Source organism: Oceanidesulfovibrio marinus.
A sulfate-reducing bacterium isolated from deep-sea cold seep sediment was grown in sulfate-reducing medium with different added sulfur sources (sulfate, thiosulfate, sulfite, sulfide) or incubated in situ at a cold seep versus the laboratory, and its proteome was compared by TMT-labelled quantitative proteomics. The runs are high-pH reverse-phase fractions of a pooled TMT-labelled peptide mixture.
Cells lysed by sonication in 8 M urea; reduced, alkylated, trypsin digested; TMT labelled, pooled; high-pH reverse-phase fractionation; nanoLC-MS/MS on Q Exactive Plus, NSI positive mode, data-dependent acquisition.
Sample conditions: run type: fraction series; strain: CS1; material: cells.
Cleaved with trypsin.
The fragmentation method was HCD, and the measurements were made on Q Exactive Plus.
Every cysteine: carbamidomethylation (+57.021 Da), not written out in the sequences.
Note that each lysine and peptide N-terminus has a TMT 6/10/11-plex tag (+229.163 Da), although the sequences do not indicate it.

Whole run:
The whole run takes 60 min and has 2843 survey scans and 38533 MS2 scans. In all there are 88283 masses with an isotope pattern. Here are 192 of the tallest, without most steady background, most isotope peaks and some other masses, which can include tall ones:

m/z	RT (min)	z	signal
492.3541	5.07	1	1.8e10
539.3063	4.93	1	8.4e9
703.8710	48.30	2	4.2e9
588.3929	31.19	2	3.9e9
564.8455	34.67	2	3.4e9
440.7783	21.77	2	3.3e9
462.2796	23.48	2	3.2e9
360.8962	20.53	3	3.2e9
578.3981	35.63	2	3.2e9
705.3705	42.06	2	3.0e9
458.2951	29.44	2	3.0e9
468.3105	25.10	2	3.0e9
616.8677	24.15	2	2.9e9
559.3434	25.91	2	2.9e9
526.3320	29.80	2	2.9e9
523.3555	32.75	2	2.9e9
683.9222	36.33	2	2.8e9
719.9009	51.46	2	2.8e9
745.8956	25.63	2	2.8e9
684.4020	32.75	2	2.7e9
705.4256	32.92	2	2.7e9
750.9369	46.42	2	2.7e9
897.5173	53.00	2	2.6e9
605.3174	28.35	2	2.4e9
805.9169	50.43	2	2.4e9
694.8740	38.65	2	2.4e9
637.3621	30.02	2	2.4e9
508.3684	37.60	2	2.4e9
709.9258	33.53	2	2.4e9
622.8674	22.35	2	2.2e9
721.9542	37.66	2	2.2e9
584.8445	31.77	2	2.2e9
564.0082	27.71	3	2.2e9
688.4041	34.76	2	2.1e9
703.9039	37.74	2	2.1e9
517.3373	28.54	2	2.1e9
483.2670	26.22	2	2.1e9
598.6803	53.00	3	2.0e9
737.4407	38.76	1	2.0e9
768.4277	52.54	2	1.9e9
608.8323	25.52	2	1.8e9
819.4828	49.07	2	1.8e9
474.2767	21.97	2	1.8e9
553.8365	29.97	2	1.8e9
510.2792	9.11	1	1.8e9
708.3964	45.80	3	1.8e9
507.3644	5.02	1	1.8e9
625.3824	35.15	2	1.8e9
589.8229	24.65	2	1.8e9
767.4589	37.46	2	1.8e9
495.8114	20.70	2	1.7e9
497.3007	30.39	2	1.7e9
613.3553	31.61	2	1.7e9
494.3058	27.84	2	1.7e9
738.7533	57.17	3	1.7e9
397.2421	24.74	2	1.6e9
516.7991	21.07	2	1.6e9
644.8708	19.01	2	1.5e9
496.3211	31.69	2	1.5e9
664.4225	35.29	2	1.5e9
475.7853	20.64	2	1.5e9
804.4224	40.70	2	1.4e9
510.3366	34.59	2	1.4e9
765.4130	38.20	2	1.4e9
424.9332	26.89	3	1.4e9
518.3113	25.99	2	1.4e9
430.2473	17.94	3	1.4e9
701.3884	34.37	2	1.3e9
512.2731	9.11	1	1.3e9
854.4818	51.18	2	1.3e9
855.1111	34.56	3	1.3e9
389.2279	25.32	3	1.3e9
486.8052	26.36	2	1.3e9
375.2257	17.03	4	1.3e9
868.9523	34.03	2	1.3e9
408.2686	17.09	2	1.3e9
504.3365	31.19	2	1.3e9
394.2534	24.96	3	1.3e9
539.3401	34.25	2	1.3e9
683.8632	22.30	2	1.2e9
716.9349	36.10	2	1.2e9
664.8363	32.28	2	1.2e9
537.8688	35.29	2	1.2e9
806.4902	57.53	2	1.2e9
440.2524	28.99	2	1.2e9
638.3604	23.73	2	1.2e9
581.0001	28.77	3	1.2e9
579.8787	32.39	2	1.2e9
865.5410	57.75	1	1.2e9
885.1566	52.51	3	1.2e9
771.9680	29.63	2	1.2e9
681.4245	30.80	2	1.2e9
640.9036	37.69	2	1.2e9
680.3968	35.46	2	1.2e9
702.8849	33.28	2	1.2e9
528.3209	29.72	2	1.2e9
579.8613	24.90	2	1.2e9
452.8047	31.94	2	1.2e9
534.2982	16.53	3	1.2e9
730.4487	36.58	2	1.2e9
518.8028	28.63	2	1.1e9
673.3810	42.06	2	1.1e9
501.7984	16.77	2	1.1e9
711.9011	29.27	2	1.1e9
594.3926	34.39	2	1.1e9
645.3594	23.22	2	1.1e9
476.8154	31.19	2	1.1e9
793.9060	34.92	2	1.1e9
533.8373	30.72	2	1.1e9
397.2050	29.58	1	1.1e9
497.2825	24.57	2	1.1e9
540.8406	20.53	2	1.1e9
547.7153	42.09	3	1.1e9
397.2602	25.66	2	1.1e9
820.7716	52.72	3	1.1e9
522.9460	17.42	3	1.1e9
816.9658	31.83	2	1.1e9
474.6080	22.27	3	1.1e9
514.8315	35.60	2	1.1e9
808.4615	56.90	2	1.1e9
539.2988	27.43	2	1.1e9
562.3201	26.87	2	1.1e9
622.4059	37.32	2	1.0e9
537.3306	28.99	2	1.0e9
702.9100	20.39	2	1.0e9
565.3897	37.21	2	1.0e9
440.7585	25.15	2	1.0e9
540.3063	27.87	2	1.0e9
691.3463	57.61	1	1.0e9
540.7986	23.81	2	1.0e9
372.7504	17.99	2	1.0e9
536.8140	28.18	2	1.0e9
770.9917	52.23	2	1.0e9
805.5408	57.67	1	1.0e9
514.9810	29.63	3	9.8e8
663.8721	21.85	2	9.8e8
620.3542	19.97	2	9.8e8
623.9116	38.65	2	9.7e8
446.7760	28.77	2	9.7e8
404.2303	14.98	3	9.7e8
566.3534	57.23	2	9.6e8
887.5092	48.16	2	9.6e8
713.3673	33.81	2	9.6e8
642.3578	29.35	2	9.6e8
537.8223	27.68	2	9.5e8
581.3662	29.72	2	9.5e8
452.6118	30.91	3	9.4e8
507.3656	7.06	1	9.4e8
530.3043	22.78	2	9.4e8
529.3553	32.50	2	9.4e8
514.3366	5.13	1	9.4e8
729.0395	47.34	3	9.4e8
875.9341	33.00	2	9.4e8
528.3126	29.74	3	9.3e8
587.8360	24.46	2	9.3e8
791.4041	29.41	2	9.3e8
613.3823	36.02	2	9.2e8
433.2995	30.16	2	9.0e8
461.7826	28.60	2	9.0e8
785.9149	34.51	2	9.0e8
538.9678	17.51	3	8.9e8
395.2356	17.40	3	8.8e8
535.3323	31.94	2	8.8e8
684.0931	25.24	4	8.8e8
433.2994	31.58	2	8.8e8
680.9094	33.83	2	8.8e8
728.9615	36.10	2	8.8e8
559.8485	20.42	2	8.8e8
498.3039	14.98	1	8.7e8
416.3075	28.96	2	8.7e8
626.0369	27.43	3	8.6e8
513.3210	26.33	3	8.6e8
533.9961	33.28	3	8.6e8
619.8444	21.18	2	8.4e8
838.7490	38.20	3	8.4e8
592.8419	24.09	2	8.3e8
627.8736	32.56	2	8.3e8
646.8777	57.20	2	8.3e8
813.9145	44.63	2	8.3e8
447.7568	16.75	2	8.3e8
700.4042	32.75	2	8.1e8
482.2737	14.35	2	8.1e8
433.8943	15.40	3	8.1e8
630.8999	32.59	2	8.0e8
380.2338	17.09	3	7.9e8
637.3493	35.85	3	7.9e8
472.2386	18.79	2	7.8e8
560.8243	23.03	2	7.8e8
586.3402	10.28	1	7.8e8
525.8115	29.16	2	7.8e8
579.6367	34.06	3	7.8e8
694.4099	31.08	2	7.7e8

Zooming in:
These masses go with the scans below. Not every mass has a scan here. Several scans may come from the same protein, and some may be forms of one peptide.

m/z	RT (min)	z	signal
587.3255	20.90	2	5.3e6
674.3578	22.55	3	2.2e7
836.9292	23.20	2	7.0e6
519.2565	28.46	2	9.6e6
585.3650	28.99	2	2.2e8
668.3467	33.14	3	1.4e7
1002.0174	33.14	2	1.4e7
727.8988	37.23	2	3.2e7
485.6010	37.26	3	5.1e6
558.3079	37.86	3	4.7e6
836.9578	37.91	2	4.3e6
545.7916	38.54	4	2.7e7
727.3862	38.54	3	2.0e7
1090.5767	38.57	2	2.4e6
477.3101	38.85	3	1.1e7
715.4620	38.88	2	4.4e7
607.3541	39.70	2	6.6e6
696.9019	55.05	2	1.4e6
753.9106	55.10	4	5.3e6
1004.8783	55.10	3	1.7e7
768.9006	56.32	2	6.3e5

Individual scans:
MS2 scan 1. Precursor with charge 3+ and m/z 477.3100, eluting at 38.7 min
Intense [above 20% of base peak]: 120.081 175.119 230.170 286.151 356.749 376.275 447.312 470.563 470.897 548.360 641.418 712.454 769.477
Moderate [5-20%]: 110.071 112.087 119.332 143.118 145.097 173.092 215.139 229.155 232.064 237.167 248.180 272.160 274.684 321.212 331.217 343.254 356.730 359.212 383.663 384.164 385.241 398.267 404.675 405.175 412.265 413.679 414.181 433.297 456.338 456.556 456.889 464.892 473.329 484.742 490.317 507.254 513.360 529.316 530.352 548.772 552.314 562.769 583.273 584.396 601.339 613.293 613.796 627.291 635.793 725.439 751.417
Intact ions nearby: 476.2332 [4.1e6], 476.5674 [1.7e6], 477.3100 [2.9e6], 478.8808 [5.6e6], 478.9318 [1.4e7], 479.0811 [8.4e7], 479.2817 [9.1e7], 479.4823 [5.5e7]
First choice: ILGAGAGITAK (99%)
From: Aldehyde ferredoxin oxidoreductase (DQK91_14670, A0A6P1ZDK1)
Fragment annotation:
mz,ion
548.360,y3
376.275,y1
769.477,b7
447.312,y2
641.418,b5
230.170,intact tag
712.454,b6
145.097,int TA-CO
343.254,b1
584.396,b4
530.352,y3-H2O
173.092,int TA
456.338,b2
513.360,b3
274.684,y3++
272.160,int GIT
215.139,int IT

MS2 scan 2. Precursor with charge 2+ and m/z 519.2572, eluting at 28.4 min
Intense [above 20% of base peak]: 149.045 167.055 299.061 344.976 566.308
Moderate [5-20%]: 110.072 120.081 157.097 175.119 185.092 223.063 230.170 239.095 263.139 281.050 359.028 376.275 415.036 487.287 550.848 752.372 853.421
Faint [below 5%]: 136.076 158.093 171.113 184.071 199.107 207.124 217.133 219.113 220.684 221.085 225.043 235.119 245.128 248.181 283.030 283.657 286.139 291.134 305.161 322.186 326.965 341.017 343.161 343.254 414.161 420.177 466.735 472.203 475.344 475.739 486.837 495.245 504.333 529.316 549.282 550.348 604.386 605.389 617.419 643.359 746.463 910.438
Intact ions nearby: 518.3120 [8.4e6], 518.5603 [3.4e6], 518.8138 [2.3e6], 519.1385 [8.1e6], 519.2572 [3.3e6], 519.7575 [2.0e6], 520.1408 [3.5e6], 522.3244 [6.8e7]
First choice: no peptide assigned

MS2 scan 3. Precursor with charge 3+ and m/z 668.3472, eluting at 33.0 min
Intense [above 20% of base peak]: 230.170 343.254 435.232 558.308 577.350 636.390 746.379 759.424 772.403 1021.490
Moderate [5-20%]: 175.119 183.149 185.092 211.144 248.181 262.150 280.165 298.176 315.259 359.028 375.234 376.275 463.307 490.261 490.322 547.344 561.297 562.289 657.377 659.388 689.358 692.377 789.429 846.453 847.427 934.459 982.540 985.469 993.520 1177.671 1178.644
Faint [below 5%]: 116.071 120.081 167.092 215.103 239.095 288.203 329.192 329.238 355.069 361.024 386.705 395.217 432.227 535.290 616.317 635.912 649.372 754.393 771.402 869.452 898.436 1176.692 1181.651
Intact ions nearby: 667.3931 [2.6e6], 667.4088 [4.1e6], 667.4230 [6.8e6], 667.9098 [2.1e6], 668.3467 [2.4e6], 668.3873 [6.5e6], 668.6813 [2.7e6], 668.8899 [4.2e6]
First choice: VGGDVDPLSSTGQADLSR (99%)
From: Aldehyde ferredoxin oxidoreductase (DQK91_14670, A0A6P1ZDK1)
Fragment annotation:
mz,ion
772.403,b6
230.170,intact tag
558.308,b4
746.379,y7
1021.490,y10
375.234,y3
934.459,y9
657.377,b5
847.427,y8
280.165,int PLS-H2O
561.297,y5
298.176,int PLS
175.119,y1
490.261,y4
262.150,y2
689.358,y6
982.540,b8
329.238,b1
869.452,b7
754.393,b6-H2O
616.317,y12++

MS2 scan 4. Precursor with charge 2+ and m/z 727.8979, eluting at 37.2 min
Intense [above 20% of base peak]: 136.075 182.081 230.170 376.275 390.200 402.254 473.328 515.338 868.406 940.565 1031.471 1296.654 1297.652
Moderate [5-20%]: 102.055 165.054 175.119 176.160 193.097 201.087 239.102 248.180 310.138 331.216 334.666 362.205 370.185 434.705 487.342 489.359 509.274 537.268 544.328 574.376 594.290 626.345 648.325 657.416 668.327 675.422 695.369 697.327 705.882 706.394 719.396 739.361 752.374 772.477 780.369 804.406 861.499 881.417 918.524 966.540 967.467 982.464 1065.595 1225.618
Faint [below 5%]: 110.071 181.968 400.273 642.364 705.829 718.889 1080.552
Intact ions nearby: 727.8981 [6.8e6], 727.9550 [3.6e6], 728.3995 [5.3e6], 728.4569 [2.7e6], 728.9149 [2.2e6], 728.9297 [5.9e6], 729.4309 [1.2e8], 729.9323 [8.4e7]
First choice: CFGWTTPK (99%)
From: Formate dehydrogenase-N subunit alpha (fdnG, A0ABX6NIA5)
Fragment annotation:
mz,ion
473.328,y2
230.170,intact tag
390.200,b1
376.275,y1
675.422,y4
594.290,b3
982.464,b6
780.369,b4
574.376,y3
1065.595,y7
537.268,b2
362.205,a1
657.416,y4-H2O
881.417,b5
918.524,y6
752.374,a4
719.396,precursor-H2O++ 13C
509.274,a2
861.499,y5
718.889,precursor-H2O++

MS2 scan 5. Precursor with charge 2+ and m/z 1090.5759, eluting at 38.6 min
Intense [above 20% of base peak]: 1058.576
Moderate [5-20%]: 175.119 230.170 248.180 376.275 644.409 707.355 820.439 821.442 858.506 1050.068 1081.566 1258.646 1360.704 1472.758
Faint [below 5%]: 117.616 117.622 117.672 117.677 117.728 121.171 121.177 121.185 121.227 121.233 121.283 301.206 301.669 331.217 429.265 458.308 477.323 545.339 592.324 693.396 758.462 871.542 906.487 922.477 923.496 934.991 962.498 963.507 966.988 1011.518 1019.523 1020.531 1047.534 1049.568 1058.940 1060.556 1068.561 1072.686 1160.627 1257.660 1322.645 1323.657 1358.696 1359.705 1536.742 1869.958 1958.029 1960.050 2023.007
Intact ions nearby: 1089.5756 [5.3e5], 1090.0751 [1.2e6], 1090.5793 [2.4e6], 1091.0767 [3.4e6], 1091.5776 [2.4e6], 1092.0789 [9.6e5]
First choice: AQYDLPELGGPDSETK at M+2 (90%)
From: Amidohydrolase (E8L03_17700, A0ABX6NJ18)
Fragment annotation:
mz,ion
230.170,intact tag
707.355,b4
376.275,y1
1360.704,y11 13C2
821.442,b5 13C
820.439,b5
1020.531,y8 13C
1359.705,y11 13C
693.396,y4
477.323,y2
1019.523,y8
429.265,b2
301.206,b1
1358.696,y11
963.507,y7 13C
592.324,b3
962.498,y7

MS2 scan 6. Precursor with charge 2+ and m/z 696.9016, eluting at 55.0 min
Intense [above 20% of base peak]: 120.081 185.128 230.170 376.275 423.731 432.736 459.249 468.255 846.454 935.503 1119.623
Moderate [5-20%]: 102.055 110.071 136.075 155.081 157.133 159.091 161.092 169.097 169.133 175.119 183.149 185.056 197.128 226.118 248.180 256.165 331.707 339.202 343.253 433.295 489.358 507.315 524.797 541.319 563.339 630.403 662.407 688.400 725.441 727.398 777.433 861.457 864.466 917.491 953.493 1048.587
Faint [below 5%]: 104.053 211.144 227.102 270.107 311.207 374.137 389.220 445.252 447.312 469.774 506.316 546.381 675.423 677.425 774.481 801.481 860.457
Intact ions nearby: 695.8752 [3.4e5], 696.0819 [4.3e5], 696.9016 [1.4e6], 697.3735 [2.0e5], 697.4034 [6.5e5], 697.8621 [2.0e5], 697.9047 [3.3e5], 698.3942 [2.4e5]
First choice: LYGVDSALALAA (99%)
From: Amidohydrolase (E8L03_17700, A0ABX6NJ18)
Fragment annotation:
mz,ion
935.503,b7
230.170,intact tag
1119.623,b9
846.454,b6-H2O
1048.587,b8
136.075,immonium Y
864.466,b6
777.433,b5
161.092,y2
662.407,b4
563.339,b3
917.491,b7-H2O
343.253,b1
256.165,y3-H2O
506.316,b2

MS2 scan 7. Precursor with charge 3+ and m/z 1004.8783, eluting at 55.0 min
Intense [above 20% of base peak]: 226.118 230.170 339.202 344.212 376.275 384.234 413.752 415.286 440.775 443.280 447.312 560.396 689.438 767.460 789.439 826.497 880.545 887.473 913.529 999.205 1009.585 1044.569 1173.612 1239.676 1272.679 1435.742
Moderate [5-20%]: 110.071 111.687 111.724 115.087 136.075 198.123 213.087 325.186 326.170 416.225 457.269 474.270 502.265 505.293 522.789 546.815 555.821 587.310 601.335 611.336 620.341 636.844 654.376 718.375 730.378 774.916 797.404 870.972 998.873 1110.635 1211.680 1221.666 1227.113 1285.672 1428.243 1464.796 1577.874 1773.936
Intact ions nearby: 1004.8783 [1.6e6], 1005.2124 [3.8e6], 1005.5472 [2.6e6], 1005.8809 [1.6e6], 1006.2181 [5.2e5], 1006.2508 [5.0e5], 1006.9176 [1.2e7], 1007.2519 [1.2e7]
First choice: NVPNLLETEPQLYVEMSHELAK (99%)
From: Formate dehydrogenase-N subunit alpha (fdnG, A0ABX6NIA5)
Fragment annotation:
mz,ion
443.280,b2
1239.676,b9
226.118,int PQ
560.396,y3
887.473,y13++
376.275,y1
447.312,y2
689.438,y4
826.497,y5
339.202,int PQL
913.529,y6
344.212,b1
767.460,b5
1173.612,y8
880.545,b6
415.286,a2
1009.585,b7
1272.679,y9
413.752,y5++
999.205,precursor-NH3+++
1044.569,y7
1435.742,y10
230.170,intact tag
654.376,b4
1773.936,y13
636.844,y9++
110.071,immonium H
718.375,y10++
1110.635,b8
502.265,int PQLY
457.269,y6++
1285.672,y20++
587.310,y8++
522.789,y7++
1227.113,b19++
998.873,precursor-H2O+++
1221.666,b9-H2O
325.186,int PNL
774.916,y11++
730.378,int PQLYVE
198.123,int PQ-CO
136.075,immonium Y
1464.796,b11
601.335,int PQLYV
1577.874,b12
1211.680,a9

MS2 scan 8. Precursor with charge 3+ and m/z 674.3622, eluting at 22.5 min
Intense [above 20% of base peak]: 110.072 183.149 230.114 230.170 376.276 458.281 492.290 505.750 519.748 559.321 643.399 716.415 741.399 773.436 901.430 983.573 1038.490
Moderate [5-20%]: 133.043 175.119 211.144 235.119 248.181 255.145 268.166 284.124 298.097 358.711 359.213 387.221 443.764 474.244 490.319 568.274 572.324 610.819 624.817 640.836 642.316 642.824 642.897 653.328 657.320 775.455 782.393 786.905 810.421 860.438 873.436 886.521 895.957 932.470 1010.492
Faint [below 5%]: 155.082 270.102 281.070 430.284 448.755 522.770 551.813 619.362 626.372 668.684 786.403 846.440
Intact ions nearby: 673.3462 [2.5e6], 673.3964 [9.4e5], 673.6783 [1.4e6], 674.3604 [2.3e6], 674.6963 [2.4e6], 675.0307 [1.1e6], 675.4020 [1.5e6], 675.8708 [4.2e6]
First choice: EVPADCHPLGPENK (90%)
From: Aldehyde ferredoxin oxidoreductase (DQK91_14670, A0A6P1ZDK1)
Fragment annotation:
mz,ion
110.072,immonium H
492.290,y7++
773.436,y5
983.573,y7
741.399,b5
901.430,b6
519.748,b7++
716.415,y4
458.281,b2
230.170,intact tag
376.276,y1
1038.490,b7
183.149,int PL-CO
359.213,b1
298.097,int CH
490.319,y2
653.328,b10++
624.817,b9++
886.521,y6
640.836,y9++
387.221,y5++
358.711,y4++
568.274,b8++
211.144,int PL
133.043,immonium C(cam)
268.166,int VPA
1010.492,a7
443.764,y6++
873.436,a6
235.119,int HP
782.393,y12++
284.124,int PAD
668.684,precursor-NH3+++
626.372,b4
619.362,y3
430.284,a2
551.813,y8-H2O++
270.102,int CH-CO
155.082,int GP

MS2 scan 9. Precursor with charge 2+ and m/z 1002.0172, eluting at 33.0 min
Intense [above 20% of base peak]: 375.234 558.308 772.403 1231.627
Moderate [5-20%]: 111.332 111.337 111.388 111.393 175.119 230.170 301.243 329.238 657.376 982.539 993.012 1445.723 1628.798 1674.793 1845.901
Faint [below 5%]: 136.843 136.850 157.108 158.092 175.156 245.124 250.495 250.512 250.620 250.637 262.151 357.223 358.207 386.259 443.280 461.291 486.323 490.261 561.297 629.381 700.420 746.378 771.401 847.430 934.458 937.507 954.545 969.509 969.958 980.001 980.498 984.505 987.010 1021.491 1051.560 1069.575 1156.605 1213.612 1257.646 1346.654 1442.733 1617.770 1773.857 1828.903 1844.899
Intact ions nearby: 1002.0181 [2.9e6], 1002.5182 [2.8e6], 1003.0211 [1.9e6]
The same neutral mass as scan 3, at another charge and at about the same time. Shared peaks include scan 3's y2, y3, y4, y5, y7, y8, y9 and y10.
First choice: VGGDVDPLSSTGQADLSR (99%)
From: Aldehyde ferredoxin oxidoreductase (DQK91_14670, A0A6P1ZDK1)
Fragment annotation:
mz,ion
772.403,b6
1231.627,y12
558.308,b4
375.234,y3
329.238,b1
230.170,intact tag
993.012,precursor-H2O++
1445.723,y14
175.119,y1
301.243,a1
1674.793,y17
657.376,b5
1628.798,b15
982.539,b8
386.259,b2
1346.654,y13
1021.491,y10
934.458,y9
746.378,y7
1069.575,b9
490.261,y4
262.151,y2
1213.612,y12-H2O
443.280,b3
245.124,y2-NH3
847.430,y8
561.297,y5
1442.733,b13
1828.903,b17
1617.770,y16
358.207,y3-NH3
1257.646,b11
1051.560,b9-H2O
954.545,a8
1156.605,b10
157.108,y1-H2O
357.223,y3-H2O
158.092,y1-NH3
629.381,a5

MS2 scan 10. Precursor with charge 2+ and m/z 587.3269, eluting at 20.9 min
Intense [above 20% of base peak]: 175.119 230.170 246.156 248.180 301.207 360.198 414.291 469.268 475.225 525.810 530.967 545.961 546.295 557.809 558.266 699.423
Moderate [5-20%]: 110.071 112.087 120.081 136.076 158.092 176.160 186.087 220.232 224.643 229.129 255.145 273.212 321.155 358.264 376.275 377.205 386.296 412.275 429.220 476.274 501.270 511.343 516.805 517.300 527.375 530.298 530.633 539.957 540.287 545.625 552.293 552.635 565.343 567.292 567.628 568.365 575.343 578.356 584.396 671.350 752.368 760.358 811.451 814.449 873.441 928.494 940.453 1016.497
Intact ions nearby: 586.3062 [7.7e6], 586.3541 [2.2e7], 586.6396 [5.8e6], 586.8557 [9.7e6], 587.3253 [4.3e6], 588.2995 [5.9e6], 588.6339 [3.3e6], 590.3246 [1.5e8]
First choice: AILGDN[+0.9840]NAR (95%)
From: Amidohydrolase (E8L03_17700, A0ABX6NJ18)
Fragment annotation:
mz,ion
246.156,y2
360.198,y3
175.119,y1
230.170,intact tag
475.225,y4
699.423,b5
301.207,b1
414.291,b2
814.449,b6
928.494,b7
158.092,y1-NH3
527.375,b3
273.212,a1
112.087,immonium R-NH3
229.129,y2-NH3
873.441,y8
760.358,y7
386.296,a2
584.396,b4

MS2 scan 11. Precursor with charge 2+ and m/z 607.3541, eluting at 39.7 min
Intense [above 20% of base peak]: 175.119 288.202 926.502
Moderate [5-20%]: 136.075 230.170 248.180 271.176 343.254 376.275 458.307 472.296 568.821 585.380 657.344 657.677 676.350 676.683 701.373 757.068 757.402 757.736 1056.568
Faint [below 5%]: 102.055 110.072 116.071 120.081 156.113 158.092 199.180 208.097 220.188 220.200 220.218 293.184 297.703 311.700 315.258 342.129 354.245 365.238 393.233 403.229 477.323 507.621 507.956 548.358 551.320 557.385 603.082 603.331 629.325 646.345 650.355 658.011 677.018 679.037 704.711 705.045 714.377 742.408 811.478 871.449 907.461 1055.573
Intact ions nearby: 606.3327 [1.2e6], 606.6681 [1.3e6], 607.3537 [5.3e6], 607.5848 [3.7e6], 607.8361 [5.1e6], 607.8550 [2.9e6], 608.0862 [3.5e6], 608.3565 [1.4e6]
First choice: LEIPEDLR (99%)
From: Amidohydrolase (E8L03_17700, A0ABX6NJ18)
Fragment annotation:
mz,ion
288.202,y2
926.502,b6
175.119,y1
230.170,intact tag
585.380,b3
472.296,b2
271.176,y2-NH3
343.254,b1
158.092,y1-NH3
403.229,y3
342.129,int PED
871.449,y7
629.325,y5
315.258,a1
557.385,a3
811.478,b5
742.408,y6
102.055,immonium E

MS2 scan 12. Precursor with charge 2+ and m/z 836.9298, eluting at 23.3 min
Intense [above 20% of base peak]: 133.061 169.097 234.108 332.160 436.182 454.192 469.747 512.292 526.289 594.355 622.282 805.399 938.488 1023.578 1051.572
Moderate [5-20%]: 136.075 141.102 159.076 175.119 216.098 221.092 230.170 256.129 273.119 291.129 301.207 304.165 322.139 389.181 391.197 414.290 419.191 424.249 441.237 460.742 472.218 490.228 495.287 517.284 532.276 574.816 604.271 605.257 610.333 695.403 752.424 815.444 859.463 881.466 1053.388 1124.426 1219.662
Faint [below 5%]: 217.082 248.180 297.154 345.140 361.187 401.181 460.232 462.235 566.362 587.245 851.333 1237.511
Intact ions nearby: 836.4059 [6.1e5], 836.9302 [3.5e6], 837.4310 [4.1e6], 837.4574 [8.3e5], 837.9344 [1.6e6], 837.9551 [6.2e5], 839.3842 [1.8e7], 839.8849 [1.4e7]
First choice: GHAVTGEGLPAYGTN (99%)
From: Aldehyde ferredoxin oxidoreductase (DQK91_14670, A0A6P1ZDK1)
Fragment annotation:
mz,ion
1051.572,b9
469.747,b8++
622.282,y6
169.097,int PA
526.289,b9++
938.488,b8
594.355,b4
1023.578,a9
133.061,y1
234.108,y2
332.160,int PAY
436.182,y4-H2O
454.192,y4
141.102,int PA-CO
273.119,y3-H2O
495.287,b3
610.333,b11++
136.075,immonium Y
881.466,b7
574.816,b10++
604.271,y6-H2O
216.098,y2-H2O
389.181,int PAYG
695.403,b5
1219.662,b11
322.139,int YGT
490.228,int PAYGT
230.170,intact tag
424.249,b2
605.257,y6-NH3
441.237,b7++
291.129,y3
752.424,b6
460.742,b8-H2O++
221.092,int YG
517.284,b9-H2O++
159.076,int TG
217.082,y2-NH3
566.362,a4
345.140,int TGEG

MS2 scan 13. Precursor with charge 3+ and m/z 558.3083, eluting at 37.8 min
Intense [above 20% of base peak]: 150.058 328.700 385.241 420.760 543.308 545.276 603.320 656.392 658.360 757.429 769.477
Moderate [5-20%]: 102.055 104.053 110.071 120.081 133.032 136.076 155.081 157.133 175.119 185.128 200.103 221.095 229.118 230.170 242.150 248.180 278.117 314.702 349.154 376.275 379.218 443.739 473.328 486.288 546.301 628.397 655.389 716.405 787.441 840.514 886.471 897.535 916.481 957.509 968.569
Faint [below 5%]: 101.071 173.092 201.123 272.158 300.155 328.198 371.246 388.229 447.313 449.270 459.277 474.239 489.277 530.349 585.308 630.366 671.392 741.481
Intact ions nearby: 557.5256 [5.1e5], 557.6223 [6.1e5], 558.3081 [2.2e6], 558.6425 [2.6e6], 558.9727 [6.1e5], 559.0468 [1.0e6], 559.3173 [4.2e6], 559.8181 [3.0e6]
First choice: DEAIVEAIGGTNVR (99%)
From: Arginase family protein (E8L03_05785, A0ABX6ND08)
Fragment annotation:
mz,ion
603.320,y6
658.360,b4
545.276,b3
757.429,b5
102.055,immonium E
886.471,b6
716.405,y7
242.150,int AIG
230.170,intact tag
546.301,y5
957.509,b7
787.441,y8
175.119,y1
916.481,y9
388.229,y3
474.239,b2
585.308,y6-H2O
630.366,a4
300.155,int VEA
489.277,y4

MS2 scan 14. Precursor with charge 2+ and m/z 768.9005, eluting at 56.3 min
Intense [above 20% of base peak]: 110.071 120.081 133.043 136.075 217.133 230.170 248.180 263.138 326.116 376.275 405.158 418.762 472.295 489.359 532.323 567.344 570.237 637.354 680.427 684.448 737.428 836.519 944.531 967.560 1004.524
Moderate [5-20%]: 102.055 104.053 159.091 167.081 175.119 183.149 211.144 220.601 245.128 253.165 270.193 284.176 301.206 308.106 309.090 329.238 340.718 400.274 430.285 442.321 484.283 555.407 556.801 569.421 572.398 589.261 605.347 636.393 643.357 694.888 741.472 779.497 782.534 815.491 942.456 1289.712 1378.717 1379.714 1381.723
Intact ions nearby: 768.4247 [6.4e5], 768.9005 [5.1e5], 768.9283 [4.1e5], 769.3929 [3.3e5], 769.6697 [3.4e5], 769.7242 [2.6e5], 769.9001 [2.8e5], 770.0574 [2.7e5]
First choice: TVHLVGMPFCF (99%)
From: Formate dehydrogenase-N subunit alpha (fdnG, A0ABX6NIA5)
Fragment annotation:
mz,ion
418.762,b6++
230.170,intact tag
326.116,y2
836.519,b6
120.081,immonium F
567.344,b3
570.237,y4
405.158,int PFC
967.560,b7
680.427,b4
133.043,immonium C(cam)
110.071,immonium H
779.497,b5
484.283,b7++
308.106,y2-H2O
104.053,immonium M
430.285,b2

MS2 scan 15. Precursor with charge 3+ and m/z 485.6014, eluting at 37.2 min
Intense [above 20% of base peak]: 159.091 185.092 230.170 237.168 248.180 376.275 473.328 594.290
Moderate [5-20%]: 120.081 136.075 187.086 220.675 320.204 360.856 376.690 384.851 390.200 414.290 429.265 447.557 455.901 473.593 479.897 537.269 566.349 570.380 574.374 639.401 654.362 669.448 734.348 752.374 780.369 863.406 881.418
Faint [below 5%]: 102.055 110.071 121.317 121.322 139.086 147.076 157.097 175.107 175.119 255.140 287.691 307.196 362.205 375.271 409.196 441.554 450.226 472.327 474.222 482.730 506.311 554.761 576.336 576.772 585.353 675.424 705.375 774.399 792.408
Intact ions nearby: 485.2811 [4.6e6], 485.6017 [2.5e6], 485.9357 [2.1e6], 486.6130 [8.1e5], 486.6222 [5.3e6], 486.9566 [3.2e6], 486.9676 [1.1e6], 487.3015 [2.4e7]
The same neutral mass as scan 4, at another charge and at about the same time. Shared peaks include that scan's b2, b3, b4, b5, y1, y2, y3 and y4.
First choice: CFGWTTPK (99%)
From: Formate dehydrogenase-N subunit alpha (fdnG, A0ABX6NIA5)
Fragment annotation:
mz,ion
473.328,y2
230.170,intact tag
237.168,y2++
376.275,y1
594.290,b3
159.091,immonium W
752.374,a4
780.369,b4
120.081,immonium F
390.200,b1
863.406,b5-H2O
574.374,y3
537.269,b2
881.418,b5
675.424,y4
362.205,a1
287.691,y3++

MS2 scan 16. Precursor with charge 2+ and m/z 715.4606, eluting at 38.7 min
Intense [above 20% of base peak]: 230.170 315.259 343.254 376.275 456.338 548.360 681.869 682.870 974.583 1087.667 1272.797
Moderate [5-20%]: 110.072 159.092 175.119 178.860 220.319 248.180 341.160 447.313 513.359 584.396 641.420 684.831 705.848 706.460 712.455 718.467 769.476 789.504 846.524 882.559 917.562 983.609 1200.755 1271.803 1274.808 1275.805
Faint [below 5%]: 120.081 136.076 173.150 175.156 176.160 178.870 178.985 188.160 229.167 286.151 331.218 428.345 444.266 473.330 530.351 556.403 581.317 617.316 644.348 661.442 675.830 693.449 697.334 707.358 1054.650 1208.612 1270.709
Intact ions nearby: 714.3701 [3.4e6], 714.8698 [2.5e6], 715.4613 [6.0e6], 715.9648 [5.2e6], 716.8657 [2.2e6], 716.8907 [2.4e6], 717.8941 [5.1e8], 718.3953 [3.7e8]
The same neutral mass as scan 1, in a different charge state and at about the same time. The peaks in common include scan 1's b3, b4, b5, b6, b7, y1, y2 and y3.
First choice: ILGAGAGITAK (99%)
From: Aldehyde ferredoxin oxidoreductase (DQK91_14670, A0A6P1ZDK1)
Fragment annotation:
mz,ion
230.170,intact tag
343.254,b1
456.338,b2
1087.667,y10
376.275,y1
315.259,a1
974.583,y9
548.360,y3
846.524,y7
718.467,y5
584.396,b4
447.313,y2
513.359,b3
712.455,b6
706.460,precursor-H2O++
882.559,b8
769.476,b7
641.420,b5
917.562,y8
789.504,y6
983.609,b9
661.442,y4
556.403,a4
530.351,y3-H2O
1054.650,b10
428.345,a2

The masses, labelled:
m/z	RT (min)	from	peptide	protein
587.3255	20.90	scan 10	AILGDN[+0.9840]NAR	Amidohydrolase (A0ABX6NJ18)
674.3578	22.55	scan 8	EVPADCHPLGPENK	Aldehyde ferredoxin oxidoreductase (A0A6P1ZDK1)
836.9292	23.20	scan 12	GHAVTGEGLPAYGTN	Aldehyde ferredoxin oxidoreductase (A0A6P1ZDK1)
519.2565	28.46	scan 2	unlabelled	-
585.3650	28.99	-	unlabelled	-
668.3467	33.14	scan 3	VGGDVDPLSSTGQADLSR	Aldehyde ferredoxin oxidoreductase (A0A6P1ZDK1)
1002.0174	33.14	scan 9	VGGDVDPLSSTGQADLSR	Aldehyde ferredoxin oxidoreductase (A0A6P1ZDK1)
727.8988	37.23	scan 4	CFGWTTPK	fdnG
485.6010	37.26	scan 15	CFGWTTPK	fdnG
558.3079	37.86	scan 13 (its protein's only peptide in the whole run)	DEAIVEAIGGTNVR	Arginase family protein (A0ABX6ND08) (rests on one peptide)
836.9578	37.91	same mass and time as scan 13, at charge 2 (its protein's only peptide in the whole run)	DEAIVEAIGGTNVR	Arginase family protein (A0ABX6ND08) (rests on one peptide)
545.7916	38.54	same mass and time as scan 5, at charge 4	AQYDLPELGGPDSETK at M+2	Amidohydrolase (A0ABX6NJ18)
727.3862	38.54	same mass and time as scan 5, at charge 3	AQYDLPELGGPDSETK at M+2	Amidohydrolase (A0ABX6NJ18)
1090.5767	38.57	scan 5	AQYDLPELGGPDSETK at M+2	Amidohydrolase (A0ABX6NJ18)
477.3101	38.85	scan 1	ILGAGAGITAK	Aldehyde ferredoxin oxidoreductase (A0A6P1ZDK1)
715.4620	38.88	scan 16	ILGAGAGITAK	Aldehyde ferredoxin oxidoreductase (A0A6P1ZDK1)
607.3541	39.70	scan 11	LEIPEDLR	Amidohydrolase (A0ABX6NJ18)
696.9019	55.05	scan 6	LYGVDSALALAA	Amidohydrolase (A0ABX6NJ18)
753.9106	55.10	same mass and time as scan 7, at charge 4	NVPNLLETEPQLYVEMSHELAK	fdnG
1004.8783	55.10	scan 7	NVPNLLETEPQLYVEMSHELAK	fdnG
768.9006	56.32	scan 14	TVHLVGMPFCF	fdnG

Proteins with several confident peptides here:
- Scans 1, 3, 8, 9, 12 and 16: 4 peptides of Aldehyde ferredoxin oxidoreductase (DQK91_14670, A0A6P1ZDK1). These scans cover residues 41-54, 235-249, 395-405 and 457-474 of its 579 residues.
- Scans 4, 7, 14 and 15: 3 peptides of Formate dehydrogenase-N subunit alpha (fdnG, A0ABX6NIA5). These scans cover residues 898-919 and 957-973 of its 1012 residues.
- Scans 5, 6, 10 and 11: 4 peptides of Amidohydrolase (E8L03_17700, A0ABX6NJ18). These scans cover residues 422-445 and 447-467 of its 481 residues.